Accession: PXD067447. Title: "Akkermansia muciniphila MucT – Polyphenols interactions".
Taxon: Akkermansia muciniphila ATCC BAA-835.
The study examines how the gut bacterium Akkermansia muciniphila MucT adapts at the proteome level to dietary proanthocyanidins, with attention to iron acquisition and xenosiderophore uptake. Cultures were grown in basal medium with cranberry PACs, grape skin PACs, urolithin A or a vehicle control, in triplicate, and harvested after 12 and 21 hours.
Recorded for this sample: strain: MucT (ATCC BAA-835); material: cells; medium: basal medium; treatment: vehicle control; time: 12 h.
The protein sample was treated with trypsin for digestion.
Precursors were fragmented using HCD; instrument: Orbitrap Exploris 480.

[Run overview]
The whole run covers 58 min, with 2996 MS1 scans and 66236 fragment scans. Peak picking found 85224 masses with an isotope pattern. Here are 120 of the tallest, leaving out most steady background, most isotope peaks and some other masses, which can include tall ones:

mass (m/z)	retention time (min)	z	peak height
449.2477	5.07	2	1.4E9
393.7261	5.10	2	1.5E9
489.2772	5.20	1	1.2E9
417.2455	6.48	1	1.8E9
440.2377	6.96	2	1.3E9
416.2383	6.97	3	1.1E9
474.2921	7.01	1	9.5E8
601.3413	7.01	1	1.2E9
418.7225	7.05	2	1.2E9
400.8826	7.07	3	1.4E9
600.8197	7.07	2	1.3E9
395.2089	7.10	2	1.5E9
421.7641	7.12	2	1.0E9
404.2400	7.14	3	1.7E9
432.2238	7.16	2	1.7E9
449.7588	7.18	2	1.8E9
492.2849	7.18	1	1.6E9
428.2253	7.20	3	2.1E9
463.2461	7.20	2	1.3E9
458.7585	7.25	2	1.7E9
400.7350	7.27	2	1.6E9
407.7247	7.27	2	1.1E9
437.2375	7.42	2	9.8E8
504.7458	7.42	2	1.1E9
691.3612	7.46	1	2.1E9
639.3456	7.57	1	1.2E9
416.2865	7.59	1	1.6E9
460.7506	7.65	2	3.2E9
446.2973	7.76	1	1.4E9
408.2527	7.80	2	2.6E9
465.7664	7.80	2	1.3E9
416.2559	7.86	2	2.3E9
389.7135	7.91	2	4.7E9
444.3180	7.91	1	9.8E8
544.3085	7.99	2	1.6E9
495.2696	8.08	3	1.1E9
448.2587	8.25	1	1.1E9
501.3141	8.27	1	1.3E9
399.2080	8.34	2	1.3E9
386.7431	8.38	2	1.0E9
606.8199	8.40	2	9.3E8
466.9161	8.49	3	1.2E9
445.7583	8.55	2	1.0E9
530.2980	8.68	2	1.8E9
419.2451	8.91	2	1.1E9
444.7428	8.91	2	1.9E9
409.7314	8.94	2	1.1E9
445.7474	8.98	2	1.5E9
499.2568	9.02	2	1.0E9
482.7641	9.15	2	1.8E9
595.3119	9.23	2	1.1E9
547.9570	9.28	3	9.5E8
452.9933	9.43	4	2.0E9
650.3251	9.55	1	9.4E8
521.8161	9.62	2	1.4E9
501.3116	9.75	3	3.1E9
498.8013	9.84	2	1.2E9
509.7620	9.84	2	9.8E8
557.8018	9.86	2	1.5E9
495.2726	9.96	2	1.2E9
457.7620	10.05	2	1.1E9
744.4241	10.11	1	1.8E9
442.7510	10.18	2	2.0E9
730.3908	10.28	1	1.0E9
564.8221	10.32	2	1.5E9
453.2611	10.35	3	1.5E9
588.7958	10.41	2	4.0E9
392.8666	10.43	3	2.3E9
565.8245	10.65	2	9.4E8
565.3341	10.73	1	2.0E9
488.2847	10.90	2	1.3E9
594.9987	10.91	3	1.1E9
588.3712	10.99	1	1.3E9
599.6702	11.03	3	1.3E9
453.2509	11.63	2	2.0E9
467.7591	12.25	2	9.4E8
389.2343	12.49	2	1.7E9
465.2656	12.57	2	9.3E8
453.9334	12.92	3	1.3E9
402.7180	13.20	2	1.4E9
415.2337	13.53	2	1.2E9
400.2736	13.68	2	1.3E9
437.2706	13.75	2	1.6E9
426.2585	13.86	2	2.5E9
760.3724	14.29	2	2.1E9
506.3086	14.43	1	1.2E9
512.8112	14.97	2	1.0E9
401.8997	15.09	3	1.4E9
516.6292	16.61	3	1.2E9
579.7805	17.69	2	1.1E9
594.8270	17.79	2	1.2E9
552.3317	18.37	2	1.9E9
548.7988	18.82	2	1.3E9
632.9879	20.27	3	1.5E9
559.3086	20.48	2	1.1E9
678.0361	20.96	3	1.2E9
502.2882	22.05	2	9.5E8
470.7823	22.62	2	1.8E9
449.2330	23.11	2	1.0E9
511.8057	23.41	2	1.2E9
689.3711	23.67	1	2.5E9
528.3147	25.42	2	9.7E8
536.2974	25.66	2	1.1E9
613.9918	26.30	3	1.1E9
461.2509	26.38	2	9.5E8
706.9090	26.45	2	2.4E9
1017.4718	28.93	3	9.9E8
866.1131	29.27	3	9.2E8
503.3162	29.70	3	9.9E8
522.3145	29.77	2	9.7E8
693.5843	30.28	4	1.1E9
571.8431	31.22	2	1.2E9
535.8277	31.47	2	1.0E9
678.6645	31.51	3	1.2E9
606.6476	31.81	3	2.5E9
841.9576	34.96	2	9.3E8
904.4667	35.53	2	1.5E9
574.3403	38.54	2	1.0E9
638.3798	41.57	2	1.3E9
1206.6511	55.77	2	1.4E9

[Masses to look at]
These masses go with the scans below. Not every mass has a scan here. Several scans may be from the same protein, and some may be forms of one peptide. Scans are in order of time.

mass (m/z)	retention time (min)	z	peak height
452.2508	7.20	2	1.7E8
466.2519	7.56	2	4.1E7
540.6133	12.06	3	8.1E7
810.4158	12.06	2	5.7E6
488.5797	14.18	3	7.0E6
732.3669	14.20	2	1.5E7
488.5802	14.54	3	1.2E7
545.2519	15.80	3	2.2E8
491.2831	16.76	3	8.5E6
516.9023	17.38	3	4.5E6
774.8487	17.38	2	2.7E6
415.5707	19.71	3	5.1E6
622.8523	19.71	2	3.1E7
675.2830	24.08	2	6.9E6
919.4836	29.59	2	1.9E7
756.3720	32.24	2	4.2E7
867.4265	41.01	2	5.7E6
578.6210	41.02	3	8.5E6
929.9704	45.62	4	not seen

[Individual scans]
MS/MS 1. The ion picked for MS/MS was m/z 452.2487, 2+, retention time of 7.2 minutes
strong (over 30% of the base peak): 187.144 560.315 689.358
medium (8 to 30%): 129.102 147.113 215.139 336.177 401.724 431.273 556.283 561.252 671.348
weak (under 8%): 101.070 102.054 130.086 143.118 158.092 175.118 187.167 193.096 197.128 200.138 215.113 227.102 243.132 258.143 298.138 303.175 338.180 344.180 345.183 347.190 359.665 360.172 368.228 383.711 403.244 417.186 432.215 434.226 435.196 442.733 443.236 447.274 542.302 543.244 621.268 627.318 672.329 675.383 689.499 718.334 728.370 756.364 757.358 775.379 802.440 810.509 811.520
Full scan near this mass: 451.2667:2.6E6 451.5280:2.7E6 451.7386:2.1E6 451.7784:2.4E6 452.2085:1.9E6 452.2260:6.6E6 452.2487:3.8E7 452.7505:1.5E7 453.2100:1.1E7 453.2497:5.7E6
Likeliest peptide: TLEEGARK
Conf.: secure
Source protein: Tryptophan--tRNA ligase (trpS, B2ULC6)
Peak annotations: 147.11 = y1, 431.27 = y4, 560.32 = y5, 689.36 = y6, 345.18 = y6++, 802.44 = y7, 401.72 = y7++, 215.14 = b2, 344.18 = b3, 129.10 = y1-H2O, 130.09 = y1-NH3, 542.30 = y5-H2O, 671.35 = y6-H2O, 672.33 = y6-NH3, 336.18 = y6-H2O++, 197.13 = b2-H2O, 187.14 = a2, 243.13 = LE internal, 102.05 = imm. E

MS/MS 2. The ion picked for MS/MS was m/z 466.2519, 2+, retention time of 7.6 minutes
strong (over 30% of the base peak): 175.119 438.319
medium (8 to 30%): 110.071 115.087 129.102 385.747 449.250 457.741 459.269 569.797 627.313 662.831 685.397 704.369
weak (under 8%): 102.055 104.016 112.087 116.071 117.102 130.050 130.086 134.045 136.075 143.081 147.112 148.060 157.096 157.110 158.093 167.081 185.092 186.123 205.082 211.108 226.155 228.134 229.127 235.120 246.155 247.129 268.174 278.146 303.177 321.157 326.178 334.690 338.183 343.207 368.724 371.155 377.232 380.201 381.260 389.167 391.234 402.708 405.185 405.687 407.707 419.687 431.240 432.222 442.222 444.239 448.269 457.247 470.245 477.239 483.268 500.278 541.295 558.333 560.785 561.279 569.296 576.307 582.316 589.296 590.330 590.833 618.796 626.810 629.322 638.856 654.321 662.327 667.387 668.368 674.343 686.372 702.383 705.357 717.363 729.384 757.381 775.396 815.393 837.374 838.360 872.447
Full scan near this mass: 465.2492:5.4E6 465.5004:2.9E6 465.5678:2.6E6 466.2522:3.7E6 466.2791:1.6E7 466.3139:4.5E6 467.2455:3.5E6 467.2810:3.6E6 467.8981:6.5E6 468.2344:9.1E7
Likeliest peptide: RTLEEGAR
Conf.: secure
Source protein: Tryptophan--tRNA ligase (trpS, B2ULC6)
Peak annotations: 175.12 = y1, 246.16 = y2, 303.18 = y3, 432.22 = y4, 674.34 = y6, 775.40 = y7, 500.28 = b4, 629.32 = b5, 757.38 = b7, 157.11 = y1-H2O, 158.09 = y1-NH3, 229.13 = y2-NH3, 729.38 = a7, 457.25 = precursor-H2O++, 457.74 = precursor-NH3++, 102.06 = imm. E, 112.09 = imm. R-NH3

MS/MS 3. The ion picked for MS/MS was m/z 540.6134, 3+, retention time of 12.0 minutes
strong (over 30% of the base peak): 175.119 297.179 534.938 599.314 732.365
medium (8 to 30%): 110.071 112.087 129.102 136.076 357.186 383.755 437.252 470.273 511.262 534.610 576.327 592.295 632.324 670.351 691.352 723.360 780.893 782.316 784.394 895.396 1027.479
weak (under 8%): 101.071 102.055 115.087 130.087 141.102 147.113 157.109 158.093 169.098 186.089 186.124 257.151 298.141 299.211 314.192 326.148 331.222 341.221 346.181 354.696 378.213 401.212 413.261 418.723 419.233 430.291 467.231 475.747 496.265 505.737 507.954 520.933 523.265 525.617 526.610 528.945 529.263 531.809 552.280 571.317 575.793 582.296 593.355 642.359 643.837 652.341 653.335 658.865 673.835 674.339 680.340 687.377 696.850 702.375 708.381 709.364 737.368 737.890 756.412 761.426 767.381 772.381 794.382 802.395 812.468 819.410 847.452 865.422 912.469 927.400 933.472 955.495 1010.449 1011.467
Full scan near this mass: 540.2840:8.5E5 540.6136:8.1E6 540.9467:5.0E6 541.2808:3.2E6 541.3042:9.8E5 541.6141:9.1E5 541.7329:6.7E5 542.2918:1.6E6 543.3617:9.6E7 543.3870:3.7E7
Likeliest peptide: RAELEANQDYVRR
Conf.: secure
Source protein: Tryptophan--tRNA ligase (trpS, B2ULC6)
Peak annotations: 175.12 = y1, 331.22 = y2, 430.29 = y3, 593.36 = y4, 297.18 = y4++, 708.38 = y5, 354.70 = y5++, 418.72 = y6++, 475.75 = y7++, 511.26 = y8++, 632.32 = y10++, 696.85 = y11++, 732.37 = y12++, 357.19 = b3, 470.27 = b4, 599.31 = b5, 670.35 = b6, 784.39 = b7, 1027.48 = b9, 723.36 = b12++, 157.11 = y1-H2O, 158.09 = y1-NH3, 314.19 = y2-NH3, 413.26 = y3-NH3, 576.33 = y4-NH3, 691.35 = y5-NH3, 346.18 = y5-NH3++, 819.41 = y6-NH3, 467.23 = y7-NH3++, 582.30 = b5-NH3, 652.34 = b6-H2O, 653.34 = b6-NH3, 1010.45 = b9-NH3, 505.74 = b9-NH3++, 571.32 = a5, 642.36 = a6, 534.61 = precursor-H2O+++, 534.94 = precursor-NH3+++, 186.09 = AN internal, 101.07 = imm. Q, 102.06 = imm. E, 112.09 = imm. R-NH3, 136.08 = imm. Y

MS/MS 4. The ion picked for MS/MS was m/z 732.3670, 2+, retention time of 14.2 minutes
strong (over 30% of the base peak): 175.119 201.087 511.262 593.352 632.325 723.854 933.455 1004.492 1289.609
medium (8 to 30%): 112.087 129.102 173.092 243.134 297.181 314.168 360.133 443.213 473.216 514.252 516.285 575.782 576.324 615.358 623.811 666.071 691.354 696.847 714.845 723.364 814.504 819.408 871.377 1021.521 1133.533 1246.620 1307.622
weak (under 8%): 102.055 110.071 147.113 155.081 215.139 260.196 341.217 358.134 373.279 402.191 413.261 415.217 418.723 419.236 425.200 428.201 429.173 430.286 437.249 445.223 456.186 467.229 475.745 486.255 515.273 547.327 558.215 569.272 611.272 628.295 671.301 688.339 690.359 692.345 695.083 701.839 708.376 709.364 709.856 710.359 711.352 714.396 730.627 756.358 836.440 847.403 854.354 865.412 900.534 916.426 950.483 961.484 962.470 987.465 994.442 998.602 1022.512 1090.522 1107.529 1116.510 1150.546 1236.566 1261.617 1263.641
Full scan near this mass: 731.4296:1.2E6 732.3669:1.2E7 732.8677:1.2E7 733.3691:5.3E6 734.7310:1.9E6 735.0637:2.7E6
Relative to scan 3, this peptide measures about 156.10 Da lighter. The peaks in common include that scan's y3, y4, y5, y6++, y7++, y8++, y10++ and y11++. Moved by the same mass: scan 3's b3 to 201.09 (b2 here), b4 to 314.17 (b3 here), b5 to 443.21 (b4 here), b6 to 514.25 (b5 here), b7 to 628.30 (b6 here).
Likeliest peptide: AELEANQDYVRR
Conf.: secure
Source protein: Tryptophan--tRNA ligase (trpS, B2ULC6)
Peak annotations: 175.12 = y1, 430.29 = y3, 593.35 = y4, 708.38 = y5, 836.44 = y6, 418.72 = y6++, 950.48 = y7, 475.75 = y7++, 1021.52 = y8, 511.26 = y8++, 1150.55 = y9, 575.78 = y9++, 1263.64 = y10, 632.33 = y10++, 696.85 = y11++, 201.09 = b2, 314.17 = b3, 443.21 = b4, 514.25 = b5, 628.30 = b6, 756.36 = b7, 871.38 = b8, 1289.61 = b11, 413.26 = y3-NH3, 576.32 = y4-NH3, 690.36 = y5-H2O, 691.35 = y5-NH3, 819.41 = y6-NH3, 933.46 = y7-NH3, 467.23 = y7-NH3++, 1004.49 = y8-NH3, 1246.62 = y10-NH3, 623.81 = y10-NH3++, 688.34 = y11-NH3++, 425.20 = b4-H2O, 611.27 = b6-NH3, 854.35 = b8-NH3, 173.09 = a2, 415.22 = a4, 486.26 = a5, 1261.62 = a11, 723.36 = precursor-H2O++, 723.85 = precursor-NH3++, 215.14 = EL-CO internal, 243.13 = EL internal, 358.13 = NQD internal, 429.17 = ANQD internal, 102.06 = imm. E, 112.09 = imm. R-NH3

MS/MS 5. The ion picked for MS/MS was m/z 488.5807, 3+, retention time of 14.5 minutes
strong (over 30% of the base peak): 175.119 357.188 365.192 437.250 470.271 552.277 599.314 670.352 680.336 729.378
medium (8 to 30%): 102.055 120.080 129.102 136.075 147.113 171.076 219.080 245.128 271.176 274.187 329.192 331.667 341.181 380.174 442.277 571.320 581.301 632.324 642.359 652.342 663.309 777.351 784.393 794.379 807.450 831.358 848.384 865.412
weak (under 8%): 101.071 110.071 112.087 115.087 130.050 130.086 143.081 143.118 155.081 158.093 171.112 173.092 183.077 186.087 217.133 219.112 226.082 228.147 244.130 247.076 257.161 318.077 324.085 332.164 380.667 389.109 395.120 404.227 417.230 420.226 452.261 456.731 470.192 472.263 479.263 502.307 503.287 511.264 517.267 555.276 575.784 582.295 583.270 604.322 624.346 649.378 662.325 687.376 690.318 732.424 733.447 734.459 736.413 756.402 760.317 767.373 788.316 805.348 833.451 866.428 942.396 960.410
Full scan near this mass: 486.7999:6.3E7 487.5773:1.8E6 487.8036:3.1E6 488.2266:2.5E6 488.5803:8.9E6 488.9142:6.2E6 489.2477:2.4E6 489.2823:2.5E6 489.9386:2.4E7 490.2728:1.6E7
Relative to scan 3, the neutral mass is about 156.10 Da lighter. Recurring here: that scan's b3, b4, b5, b6, b7 and y1. Moved by the same mass: scan 3's y3 to 274.19 (y2 here), y4 to 437.25 (y3 here), y5 to 552.28 (y4 here).
Likeliest peptide: RAELEANQDYVR
Conf.: secure
Source protein: Tryptophan--tRNA ligase (trpS, B2ULC6)
Peak annotations: 175.12 = y1, 274.19 = y2, 437.25 = y3, 552.28 = y4, 680.34 = y5, 794.38 = y6, 865.41 = y7, 228.15 = b2, 357.19 = b3, 470.27 = b4, 599.31 = b5, 670.35 = b6, 784.39 = b7, 456.73 = b8++, 158.09 = y1-NH3, 257.16 = y2-NH3, 420.23 = y3-NH3, 662.33 = y5-H2O, 663.31 = y5-NH3, 331.67 = y5-H2O++, 777.35 = y6-NH3, 848.38 = y7-NH3, 452.26 = b4-H2O, 581.30 = b5-H2O, 652.34 = b6-H2O, 767.37 = b7-NH3, 329.19 = a3, 442.28 = a4, 571.32 = a5, 642.36 = a6, 756.40 = a7, 186.09 = AN internal, 101.07 = imm. Q, 102.06 = imm. E, 112.09 = imm. R-NH3, 136.08 = imm. Y
Likely also present: GLASFAGAKR (2+, m/z 489.28): 171.11 = b2, 502.31 = y5, 649.38 = y6, 736.41 = y7, 807.45 = y8

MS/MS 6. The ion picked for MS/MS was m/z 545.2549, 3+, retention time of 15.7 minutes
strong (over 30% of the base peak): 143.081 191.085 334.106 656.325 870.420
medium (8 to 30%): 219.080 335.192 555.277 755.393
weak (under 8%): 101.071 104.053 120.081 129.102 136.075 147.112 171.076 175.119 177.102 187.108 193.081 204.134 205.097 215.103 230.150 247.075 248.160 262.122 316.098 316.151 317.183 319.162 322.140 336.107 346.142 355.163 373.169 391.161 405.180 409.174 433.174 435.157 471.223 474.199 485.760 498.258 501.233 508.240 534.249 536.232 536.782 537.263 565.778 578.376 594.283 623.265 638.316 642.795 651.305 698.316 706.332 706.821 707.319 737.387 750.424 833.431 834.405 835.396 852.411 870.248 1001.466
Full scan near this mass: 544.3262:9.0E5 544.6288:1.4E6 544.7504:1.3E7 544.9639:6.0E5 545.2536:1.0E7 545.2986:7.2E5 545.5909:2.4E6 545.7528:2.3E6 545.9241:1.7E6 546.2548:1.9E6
Likeliest peptide: GFQNGGCGYGDFKKR
Conf.: probable
Source protein: Tryptophan--tRNA ligase (trpS, B2ULC6)
Peak annotations: 175.12 = y1, 578.38 = y4, 750.42 = y6, 485.76 = y8++, 537.26 = y9++, 565.78 = y10++, 594.28 = y11++, 651.31 = y12++, 205.10 = b2, 642.80 = y12-NH3++, 706.33 = y13-H2O++, 706.82 = y13-NH3++, 177.10 = a2, 101.07 = imm. Q, 120.08 = imm. F, 136.08 = imm. Y, 707.32 = y13-NH3++ 13C
Likely also present: SMDVTGYSTK (2+, m/z 544.75): 147.11 = y1, 219.08 = b2, 248.16 = y2, 334.11 = b3, 335.19 = y3, 433.17 = b4, 498.26 = y4, 555.28 = y5, 656.33 = y6, 755.39 = y7, 870.42 = y8, 1001.47 = y9

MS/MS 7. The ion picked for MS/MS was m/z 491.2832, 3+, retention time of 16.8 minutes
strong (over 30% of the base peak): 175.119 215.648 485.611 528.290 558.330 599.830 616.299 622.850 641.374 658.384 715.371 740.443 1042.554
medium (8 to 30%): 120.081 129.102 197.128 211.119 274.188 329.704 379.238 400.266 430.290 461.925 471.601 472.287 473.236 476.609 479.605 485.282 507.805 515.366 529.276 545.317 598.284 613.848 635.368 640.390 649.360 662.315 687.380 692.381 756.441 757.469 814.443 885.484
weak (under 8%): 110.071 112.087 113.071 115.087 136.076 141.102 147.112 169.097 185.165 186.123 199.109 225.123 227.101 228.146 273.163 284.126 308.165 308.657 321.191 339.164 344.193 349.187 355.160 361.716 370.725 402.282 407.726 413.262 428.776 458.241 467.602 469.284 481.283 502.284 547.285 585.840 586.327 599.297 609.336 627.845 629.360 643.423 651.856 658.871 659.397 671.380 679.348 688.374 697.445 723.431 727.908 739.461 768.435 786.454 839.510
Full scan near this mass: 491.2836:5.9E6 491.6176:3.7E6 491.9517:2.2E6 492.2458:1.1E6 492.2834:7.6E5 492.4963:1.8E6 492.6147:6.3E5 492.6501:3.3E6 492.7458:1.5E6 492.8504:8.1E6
Likeliest peptide: ARETASVVLDRVR
Conf.: secure
Source protein: Tryptophan--tRNA ligase (trpS, B2ULC6)
Peak annotations: 175.12 = y1, 274.19 = y2, 430.29 = y3, 215.65 = y3++, 545.32 = y4, 273.16 = y4++, 329.70 = y5++, 757.47 = y6, 379.24 = y6++, 428.78 = y7++, 472.29 = y8++, 507.81 = y9++, 558.33 = y10++, 622.85 = y11++, 467.60 = y12+++, 228.15 = b2, 458.24 = b4, 529.28 = b5, 616.30 = b6, 308.66 = b6++, 715.37 = b7, 814.44 = b8, 407.73 = b8++, 1042.55 = b10, 599.83 = b11++, 649.36 = b12++, 413.26 = y3-NH3, 528.29 = y4-NH3, 640.39 = y5-H2O, 641.37 = y5-NH3, 321.19 = y5-NH3++, 739.46 = y6-H2O, 740.44 = y6-NH3, 370.73 = y6-NH3++, 839.51 = y7-NH3, 613.85 = y11-H2O++, 692.38 = y12-NH3++, 211.12 = b2-NH3, 349.19 = b7-H2O++, 687.38 = a7, 485.28 = precursor-H2O+++, 485.61 = precursor-NH3+++, 112.09 = imm. R-NH3

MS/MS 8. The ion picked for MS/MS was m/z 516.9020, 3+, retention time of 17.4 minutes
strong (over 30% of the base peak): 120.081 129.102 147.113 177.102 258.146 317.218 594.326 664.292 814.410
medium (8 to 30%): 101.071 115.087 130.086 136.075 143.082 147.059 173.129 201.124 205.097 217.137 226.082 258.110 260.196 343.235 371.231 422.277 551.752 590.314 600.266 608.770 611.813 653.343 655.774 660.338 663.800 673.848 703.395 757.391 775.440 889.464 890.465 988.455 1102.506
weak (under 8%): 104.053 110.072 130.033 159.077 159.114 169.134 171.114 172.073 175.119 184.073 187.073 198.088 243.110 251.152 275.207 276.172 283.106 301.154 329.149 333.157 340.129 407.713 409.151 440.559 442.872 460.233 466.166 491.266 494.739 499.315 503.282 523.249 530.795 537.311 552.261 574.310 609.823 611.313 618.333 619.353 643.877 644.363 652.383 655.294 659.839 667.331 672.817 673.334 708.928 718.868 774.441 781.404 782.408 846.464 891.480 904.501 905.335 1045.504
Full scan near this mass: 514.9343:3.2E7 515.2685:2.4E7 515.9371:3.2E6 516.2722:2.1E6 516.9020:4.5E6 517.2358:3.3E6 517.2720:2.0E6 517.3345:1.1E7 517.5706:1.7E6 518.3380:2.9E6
Against scan 6, this peptide measures about 85.06 Da lighter. Shared peaks include scan 6's b2. Shifted by that mass, divided by the ion's charge: scan 6's y9++ to 494.74 (y8++ here), y10++ to 523.25 (y9++ here), y11++ to 551.75 (y10++ here), y12++ to 608.77 (y11++ here).
Likeliest peptide: GFQNGGC(pam)GYGDFKK
Conf.: probable
Source protein: Tryptophan--tRNA ligase (trpS, B2ULC6)
Peak annotations: 147.11 = y1, 275.21 = y2, 422.28 = y3, 537.31 = y4, 594.33 = y5, 757.39 = y6, 814.41 = y7, 407.71 = y7++, 988.46 = y8, 494.74 = y8++, 523.25 = y9++, 1102.51 = y10, 551.75 = y10++, 608.77 = y11++, 672.82 = y12++, 205.10 = b2, 333.16 = b3, 129.10 = y1-H2O, 130.09 = y1-NH3, 600.27 = y11-NH3++, 663.80 = y12-H2O++, 664.29 = y12-NH3++, 177.10 = a2, 172.07 = NG internal, 243.11 = QN internal, 276.17 = FK internal, 101.07 = imm. Q, 120.08 = imm. F, 136.08 = imm. Y

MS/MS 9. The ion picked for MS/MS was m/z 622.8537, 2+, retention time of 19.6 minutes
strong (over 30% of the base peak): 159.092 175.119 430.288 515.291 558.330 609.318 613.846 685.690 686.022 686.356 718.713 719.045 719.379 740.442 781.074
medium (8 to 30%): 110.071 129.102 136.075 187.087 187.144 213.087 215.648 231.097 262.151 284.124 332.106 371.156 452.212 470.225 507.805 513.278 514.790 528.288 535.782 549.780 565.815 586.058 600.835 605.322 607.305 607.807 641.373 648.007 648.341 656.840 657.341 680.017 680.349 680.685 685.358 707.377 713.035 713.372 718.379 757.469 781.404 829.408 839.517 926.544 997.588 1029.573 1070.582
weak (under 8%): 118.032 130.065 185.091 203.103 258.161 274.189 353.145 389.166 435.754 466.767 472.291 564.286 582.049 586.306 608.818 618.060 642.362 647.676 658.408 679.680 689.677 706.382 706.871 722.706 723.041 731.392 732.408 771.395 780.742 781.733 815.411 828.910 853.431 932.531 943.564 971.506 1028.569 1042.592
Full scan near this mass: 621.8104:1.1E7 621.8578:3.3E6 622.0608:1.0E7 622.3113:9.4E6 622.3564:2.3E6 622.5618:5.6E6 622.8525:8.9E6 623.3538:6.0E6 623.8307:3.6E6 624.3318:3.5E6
Against scan 7, the neutral mass is about 227.13 Da lighter. Shared peaks include that scan's y1, y2, y3, y6, y8++, y9++ and y10++. Moved by the same mass: scan 7's b6 to 389.17 (b4 here), b10 to 815.41 (b8 here).
Likeliest peptide: ETASVVLDRVR
Conf.: secure
Source protein: Tryptophan--tRNA ligase (trpS, B2ULC6)
Peak annotations: 175.12 = y1, 274.19 = y2, 430.29 = y3, 757.47 = y6, 943.56 = y8, 472.29 = y8++, 507.81 = y9++, 558.33 = y10++, 231.10 = b2, 389.17 = b4, 815.41 = b8, 971.51 = b9, 1070.58 = b10, 528.29 = y4-NH3, 641.37 = y5-NH3, 740.44 = y6-NH3, 839.52 = y7-NH3, 926.54 = y8-NH3, 997.59 = y9-NH3, 213.09 = b2-H2O, 284.12 = b3-H2O, 371.16 = b4-H2O, 470.23 = b5-H2O, 203.10 = a2, 1042.59 = a10, 613.85 = precursor-H2O++

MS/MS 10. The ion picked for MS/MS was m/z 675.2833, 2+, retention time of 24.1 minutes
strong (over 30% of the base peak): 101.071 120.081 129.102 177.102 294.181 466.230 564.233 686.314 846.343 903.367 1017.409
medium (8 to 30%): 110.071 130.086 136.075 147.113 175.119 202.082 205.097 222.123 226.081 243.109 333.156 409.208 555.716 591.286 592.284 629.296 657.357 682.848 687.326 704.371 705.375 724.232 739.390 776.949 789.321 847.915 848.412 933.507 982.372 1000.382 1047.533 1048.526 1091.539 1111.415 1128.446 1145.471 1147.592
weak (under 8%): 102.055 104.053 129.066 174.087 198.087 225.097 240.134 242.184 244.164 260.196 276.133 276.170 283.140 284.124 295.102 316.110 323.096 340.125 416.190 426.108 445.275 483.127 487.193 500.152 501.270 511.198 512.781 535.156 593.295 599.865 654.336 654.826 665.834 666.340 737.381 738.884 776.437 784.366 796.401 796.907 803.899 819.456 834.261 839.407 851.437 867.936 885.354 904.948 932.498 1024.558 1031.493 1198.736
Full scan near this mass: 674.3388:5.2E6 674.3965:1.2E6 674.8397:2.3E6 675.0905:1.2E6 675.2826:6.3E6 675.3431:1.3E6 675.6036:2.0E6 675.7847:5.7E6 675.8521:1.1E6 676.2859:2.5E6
Relative to scan 6, this peptide measures about 284.19 Da lighter. Recurring here: that scan's b2. Shifted by that mass: that scan's y4 to 294.18 (y2 here), y6 to 466.23 (y4 here).
Likeliest peptide: GFQNGGCGYGDFK
Conf.: secure
Source protein: Tryptophan--tRNA ligase (trpS, B2ULC6)
Peak annotations: 147.11 = y1, 294.18 = y2, 409.21 = y3, 466.23 = y4, 629.30 = y5, 686.31 = y6, 789.32 = y7, 846.34 = y8, 903.37 = y9, 1017.41 = y10, 1145.47 = y11, 205.10 = b2, 333.16 = b3, 129.10 = y1-H2O, 130.09 = y1-NH3, 276.17 = y2-H2O, 885.35 = y9-H2O, 1000.38 = y10-NH3, 1128.45 = y11-NH3, 564.23 = y11-H2O++, 487.19 = b5-NH3, 177.10 = a2, 243.11 = QN internal, 276.13 = FQ internal, 101.07 = imm. Q, 120.08 = imm. F, 136.08 = imm. Y

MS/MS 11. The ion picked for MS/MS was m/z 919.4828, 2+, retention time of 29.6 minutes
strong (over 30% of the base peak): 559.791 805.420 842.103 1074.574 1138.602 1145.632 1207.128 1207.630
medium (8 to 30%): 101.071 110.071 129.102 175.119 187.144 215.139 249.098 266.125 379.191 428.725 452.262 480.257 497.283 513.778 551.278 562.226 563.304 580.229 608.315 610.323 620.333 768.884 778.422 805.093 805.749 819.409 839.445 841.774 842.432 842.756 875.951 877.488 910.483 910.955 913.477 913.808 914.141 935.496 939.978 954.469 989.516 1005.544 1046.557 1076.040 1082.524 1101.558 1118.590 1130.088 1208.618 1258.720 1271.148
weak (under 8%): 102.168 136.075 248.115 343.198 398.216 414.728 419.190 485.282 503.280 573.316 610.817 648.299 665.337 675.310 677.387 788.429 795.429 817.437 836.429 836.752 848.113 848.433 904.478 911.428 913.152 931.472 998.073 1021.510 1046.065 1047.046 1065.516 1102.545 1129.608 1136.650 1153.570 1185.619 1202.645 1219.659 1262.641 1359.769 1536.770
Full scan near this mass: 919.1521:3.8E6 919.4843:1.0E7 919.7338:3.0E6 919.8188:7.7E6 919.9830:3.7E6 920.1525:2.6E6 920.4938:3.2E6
Likeliest peptide: SYNNTLPIFGEEKAVR
Conf.: probable
Source protein: Tryptophan--tRNA ligase (trpS, B2ULC6)
Peak annotations: 175.12 = y1, 788.43 = y7, 935.50 = y8, 1145.63 = y10, 573.32 = y10++, 1258.72 = y11, 1359.77 = y12, 875.95 = y15++, 580.23 = b5, 562.23 = b5-H2O, 675.31 = b6-H2O, 910.48 = precursor-H2O++, 910.96 = precursor-NH3++, 136.08 = imm. Y

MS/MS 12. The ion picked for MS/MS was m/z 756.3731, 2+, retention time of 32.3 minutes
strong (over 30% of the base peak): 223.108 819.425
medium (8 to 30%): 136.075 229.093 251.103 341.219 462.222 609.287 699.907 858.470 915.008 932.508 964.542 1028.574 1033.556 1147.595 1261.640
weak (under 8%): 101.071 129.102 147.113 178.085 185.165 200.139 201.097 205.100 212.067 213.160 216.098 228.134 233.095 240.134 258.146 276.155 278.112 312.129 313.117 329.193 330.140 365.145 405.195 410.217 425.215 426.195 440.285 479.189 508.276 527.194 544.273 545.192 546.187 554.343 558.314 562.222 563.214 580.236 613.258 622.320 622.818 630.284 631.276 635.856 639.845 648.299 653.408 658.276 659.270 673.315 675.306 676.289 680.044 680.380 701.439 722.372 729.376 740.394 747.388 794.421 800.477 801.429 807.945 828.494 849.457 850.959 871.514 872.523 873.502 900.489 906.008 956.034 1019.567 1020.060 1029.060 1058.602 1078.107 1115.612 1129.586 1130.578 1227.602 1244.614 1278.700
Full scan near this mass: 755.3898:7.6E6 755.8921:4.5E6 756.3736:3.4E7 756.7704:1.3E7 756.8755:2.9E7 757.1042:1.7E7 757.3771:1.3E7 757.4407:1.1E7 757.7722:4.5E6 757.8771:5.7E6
Compared with scan 11, this peptide measures about 326.22 Da lighter. Recurring here: scan 11's b5. Shifted by that mass, divided by the ion's charge: scan 11's y8 to 609.29 (y5 here), y10 to 819.43 (y7 here), y10++ to 410.22 (y7++ here), y11 to 932.51 (y8 here), y12 to 1033.56 (y9 here).
Likeliest peptide: SYNNTLPIFGEEK
Conf.: secure
Source protein: Tryptophan--tRNA ligase (trpS, B2ULC6)
Peak annotations: 147.11 = y1, 276.16 = y2, 405.20 = y3, 462.22 = y4, 609.29 = y5, 722.37 = y6, 819.43 = y7, 410.22 = y7++, 932.51 = y8, 1033.56 = y9, 1147.60 = y10, 1261.64 = y11, 251.10 = b2, 365.15 = b3, 479.19 = b4, 580.24 = b5, 129.10 = y1-H2O, 258.15 = y2-H2O, 508.28 = y9-H2O++, 1129.59 = y10-H2O, 1130.58 = y10-NH3, 1244.61 = y11-NH3, 622.32 = y11-H2O++, 622.82 = y11-NH3++, 233.10 = b2-H2O, 562.22 = b5-H2O, 563.21 = b5-NH3, 675.31 = b6-H2O, 676.29 = b6-NH3, 223.11 = a2, 201.10 = NN-CO internal, 216.10 = NT internal, 229.09 = NN internal, 278.11 = YN internal, 312.13 = NNT-H2O internal, 330.14 = NNT internal, 544.27 = PIFGE internal, 673.32 = PIFGEE internal, 136.08 = imm. Y
Likely also present: IVQVITTDGILIEGDLRREK (3+, m/z 756.77): 213.16 = b2, 341.22 = b3, 440.29 = b4, 701.44 = y5, 1115.61 = y9

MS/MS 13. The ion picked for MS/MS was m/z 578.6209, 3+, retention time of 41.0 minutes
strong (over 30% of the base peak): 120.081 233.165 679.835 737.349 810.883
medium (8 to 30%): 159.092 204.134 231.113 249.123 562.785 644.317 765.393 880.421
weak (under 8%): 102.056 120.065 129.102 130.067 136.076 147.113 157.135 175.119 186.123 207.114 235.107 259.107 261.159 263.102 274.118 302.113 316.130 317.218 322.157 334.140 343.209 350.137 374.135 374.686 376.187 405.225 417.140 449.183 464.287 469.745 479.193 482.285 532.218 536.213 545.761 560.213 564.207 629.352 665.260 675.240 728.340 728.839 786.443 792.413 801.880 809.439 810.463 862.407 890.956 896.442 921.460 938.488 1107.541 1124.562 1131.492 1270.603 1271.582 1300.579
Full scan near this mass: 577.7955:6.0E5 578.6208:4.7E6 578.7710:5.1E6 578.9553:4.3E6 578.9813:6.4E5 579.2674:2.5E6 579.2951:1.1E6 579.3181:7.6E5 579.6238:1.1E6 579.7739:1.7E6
Likeliest peptide: LFDAYWEYFRPAR
Conf.: secure
Source protein: Tryptophan--tRNA ligase (trpS, B2ULC6)
Peak annotations: 175.12 = y1, 343.21 = y3, 809.44 = y6, 405.23 = y6++, 938.49 = y7, 469.75 = y7++, 1124.56 = y8, 562.79 = y8++, 644.32 = y9++, 679.84 = y10++, 737.35 = y11++, 810.88 = y12++, 261.16 = b2, 376.19 = b3, 482.29 = y4-NH3, 629.35 = y5-NH3, 792.41 = y6-NH3, 921.46 = y7-NH3, 1107.54 = y8-NH3, 1270.60 = y9-NH3, 728.34 = y11-H2O++, 728.84 = y11-NH3++, 801.88 = y12-H2O++, 233.17 = a2, 207.11 = AY-CO internal, 235.11 = AY internal, 263.10 = FD internal, 316.13 = WE internal, 334.14 = FDA internal, 350.14 = DAY internal, 479.19 = YWE internal, 536.21 = DAYW internal, 102.06 = imm. E, 120.08 = imm. F, 136.08 = imm. Y, 159.09 = imm. W
Likely also present: EFDWDFIGK (2+, m/z 578.77): 147.11 = y1, 204.13 = y2, 317.22 = y3, 464.29 = y4, 765.39 = y6, 880.42 = y7

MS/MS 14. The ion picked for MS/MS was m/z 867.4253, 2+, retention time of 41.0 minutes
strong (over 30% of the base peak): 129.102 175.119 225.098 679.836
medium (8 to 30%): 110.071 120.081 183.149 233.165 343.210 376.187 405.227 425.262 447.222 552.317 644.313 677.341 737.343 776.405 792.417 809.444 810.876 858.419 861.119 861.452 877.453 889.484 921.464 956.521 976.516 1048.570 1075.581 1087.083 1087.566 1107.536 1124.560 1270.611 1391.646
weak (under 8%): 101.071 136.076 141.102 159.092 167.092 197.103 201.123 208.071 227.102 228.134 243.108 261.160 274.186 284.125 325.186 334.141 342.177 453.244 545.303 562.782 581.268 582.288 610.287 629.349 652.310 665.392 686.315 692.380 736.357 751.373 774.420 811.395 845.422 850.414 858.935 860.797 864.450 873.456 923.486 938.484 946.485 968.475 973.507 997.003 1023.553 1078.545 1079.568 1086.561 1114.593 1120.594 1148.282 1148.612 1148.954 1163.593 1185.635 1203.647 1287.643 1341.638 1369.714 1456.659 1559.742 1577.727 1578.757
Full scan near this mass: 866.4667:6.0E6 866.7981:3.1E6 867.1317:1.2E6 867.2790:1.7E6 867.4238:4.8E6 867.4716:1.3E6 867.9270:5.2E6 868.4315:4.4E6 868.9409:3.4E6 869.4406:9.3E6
The same neutral mass as scan 13, in a different charge state and at about the same time. Recurring here: scan 13's y6++, y7, y8, y8++, y9++, y10++, y11++ and y12++.
Likeliest peptide: LFDAYWEYFRPAR
Conf.: secure
Source protein: Tryptophan--tRNA ligase (trpS, B2ULC6)
Peak annotations: 175.12 = y1, 343.21 = y3, 809.44 = y6, 405.23 = y6++, 938.48 = y7, 1124.56 = y8, 562.78 = y8++, 1287.64 = y9, 644.31 = y9++, 679.84 = y10++, 737.34 = y11++, 810.88 = y12++, 261.16 = b2, 376.19 = b3, 447.22 = b4, 610.29 = b5, 1391.65 = b10, 1559.74 = b12, 629.35 = y5-NH3, 792.42 = y6-NH3, 921.46 = y7-NH3, 1107.54 = y8-NH3, 1270.61 = y9-NH3, 1341.64 = y10-NH3, 1456.66 = y11-NH3, 233.17 = a2, 582.29 = a5, 858.42 = precursor-H2O++, 334.14 = FDA internal, 120.08 = imm. F, 136.08 = imm. Y, 159.09 = imm. W
Likely also present: SHPINQVIPEGLKVTVTENTKVTVEGIDKQVVGQFAAEVR (5+, m/z 866.88): 225.10 = b2, 274.19 = y2, 545.30 = y5, 776.41 = b7, 877.45 = y8, 889.48 = b8, 976.52 = y9, 1203.65 = y11

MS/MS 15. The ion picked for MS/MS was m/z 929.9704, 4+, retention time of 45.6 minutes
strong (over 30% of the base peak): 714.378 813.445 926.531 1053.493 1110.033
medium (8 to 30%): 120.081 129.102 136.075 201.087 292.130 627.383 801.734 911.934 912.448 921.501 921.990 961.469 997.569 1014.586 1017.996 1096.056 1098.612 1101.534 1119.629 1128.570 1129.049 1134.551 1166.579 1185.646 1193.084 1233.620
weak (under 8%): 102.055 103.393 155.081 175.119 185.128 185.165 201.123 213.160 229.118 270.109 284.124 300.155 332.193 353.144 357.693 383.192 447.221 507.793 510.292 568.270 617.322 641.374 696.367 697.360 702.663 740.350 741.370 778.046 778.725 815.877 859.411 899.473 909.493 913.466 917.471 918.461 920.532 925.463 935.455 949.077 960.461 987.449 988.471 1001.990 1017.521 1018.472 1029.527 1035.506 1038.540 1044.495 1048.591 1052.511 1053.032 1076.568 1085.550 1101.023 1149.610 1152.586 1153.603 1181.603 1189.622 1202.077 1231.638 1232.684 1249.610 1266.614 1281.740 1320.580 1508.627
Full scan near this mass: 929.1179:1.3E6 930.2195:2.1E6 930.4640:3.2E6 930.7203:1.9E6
Likeliest peptide: DLAGKMNEQFGEGTCKLPDALIAESTAIVPGLDGQK
Conf.: secure
Source protein: Tryptophan--tRNA ligase (trpS, B2ULC6)
Peak annotations: 332.19 = y3, 447.22 = y4, 617.32 = y6, 714.38 = y7, 357.69 = y7++, 813.45 = y8, 926.53 = y9, 997.57 = y10, 1098.61 = y11, 1185.65 = y12, 899.47 = y18++, 229.12 = b2, 300.16 = b3, 859.41 = b8, 987.45 = b9, 1320.58 = b12, 911.93 = b17++, 960.46 = b18++, 1053.49 = b20++, 702.66 = b20+++, 1110.03 = b21++, 740.35 = b21+++, 1166.58 = b22++, 778.05 = b22+++, 1202.08 = b23++, 801.73 = b23+++, 1266.61 = b24++, 129.10 = y1-H2O, 696.37 = y7-H2O, 697.36 = y7-NH3, 909.49 = y9-NH3, 1044.50 = b20-H2O++, 1101.02 = b21-H2O++, 1101.53 = b21-NH3++, 1193.08 = b23-H2O++, 201.12 = a2, 925.46 = precursor-H2O++++, 155.08 = PG internal, 185.13 = LA internal, 185.17 = IV-CO internal, 201.09 = AE internal, 213.16 = IV internal, 284.12 = PDA internal, 383.19 = PGLD internal, 510.29 = PDALI internal, 568.27 = PGLDGQ internal, 102.06 = imm. E, 120.08 = imm. F

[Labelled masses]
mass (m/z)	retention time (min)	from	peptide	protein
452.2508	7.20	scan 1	TLEEGARK	trpS
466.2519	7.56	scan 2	RTLEEGAR	trpS
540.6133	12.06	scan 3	RAELEANQDYVRR	trpS
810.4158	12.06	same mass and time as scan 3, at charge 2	RAELEANQDYVRR	trpS
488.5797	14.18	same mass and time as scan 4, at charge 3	AELEANQDYVRR	trpS
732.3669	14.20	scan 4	AELEANQDYVRR	trpS
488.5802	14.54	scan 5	RAELEANQDYVR	trpS
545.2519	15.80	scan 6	GFQNGGCGYGDFKKR	trpS
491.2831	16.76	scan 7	ARETASVVLDRVR	trpS
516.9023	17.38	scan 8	GFQNGGC(pam)GYGDFKK	trpS
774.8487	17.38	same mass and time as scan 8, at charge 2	GFQNGGC(pam)GYGDFKK	trpS
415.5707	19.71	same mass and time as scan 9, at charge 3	ETASVVLDRVR	trpS
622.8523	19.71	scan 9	ETASVVLDRVR	trpS
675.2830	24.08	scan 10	GFQNGGCGYGDFK	trpS
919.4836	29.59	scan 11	SYNNTLPIFGEEKAVR	trpS
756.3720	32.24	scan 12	SYNNTLPIFGEEK	trpS
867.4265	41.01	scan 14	LFDAYWEYFRPAR	trpS
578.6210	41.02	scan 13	LFDAYWEYFRPAR	trpS
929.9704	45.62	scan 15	DLAGKMNEQFGEGTCKLPDALIAESTAIVPGLDGQK	trpS

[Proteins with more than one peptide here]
- Scans 1, 2, 3, 4, 5, 6, 7, 8, 9, 10, 11, 12, 13, 14 and 15: 14 peptides of Tryptophan--tRNA ligase (trpS, B2ULC6). These scans cover residues 155-190, 194-209, 252-279 and 282-315 of its 321 residues.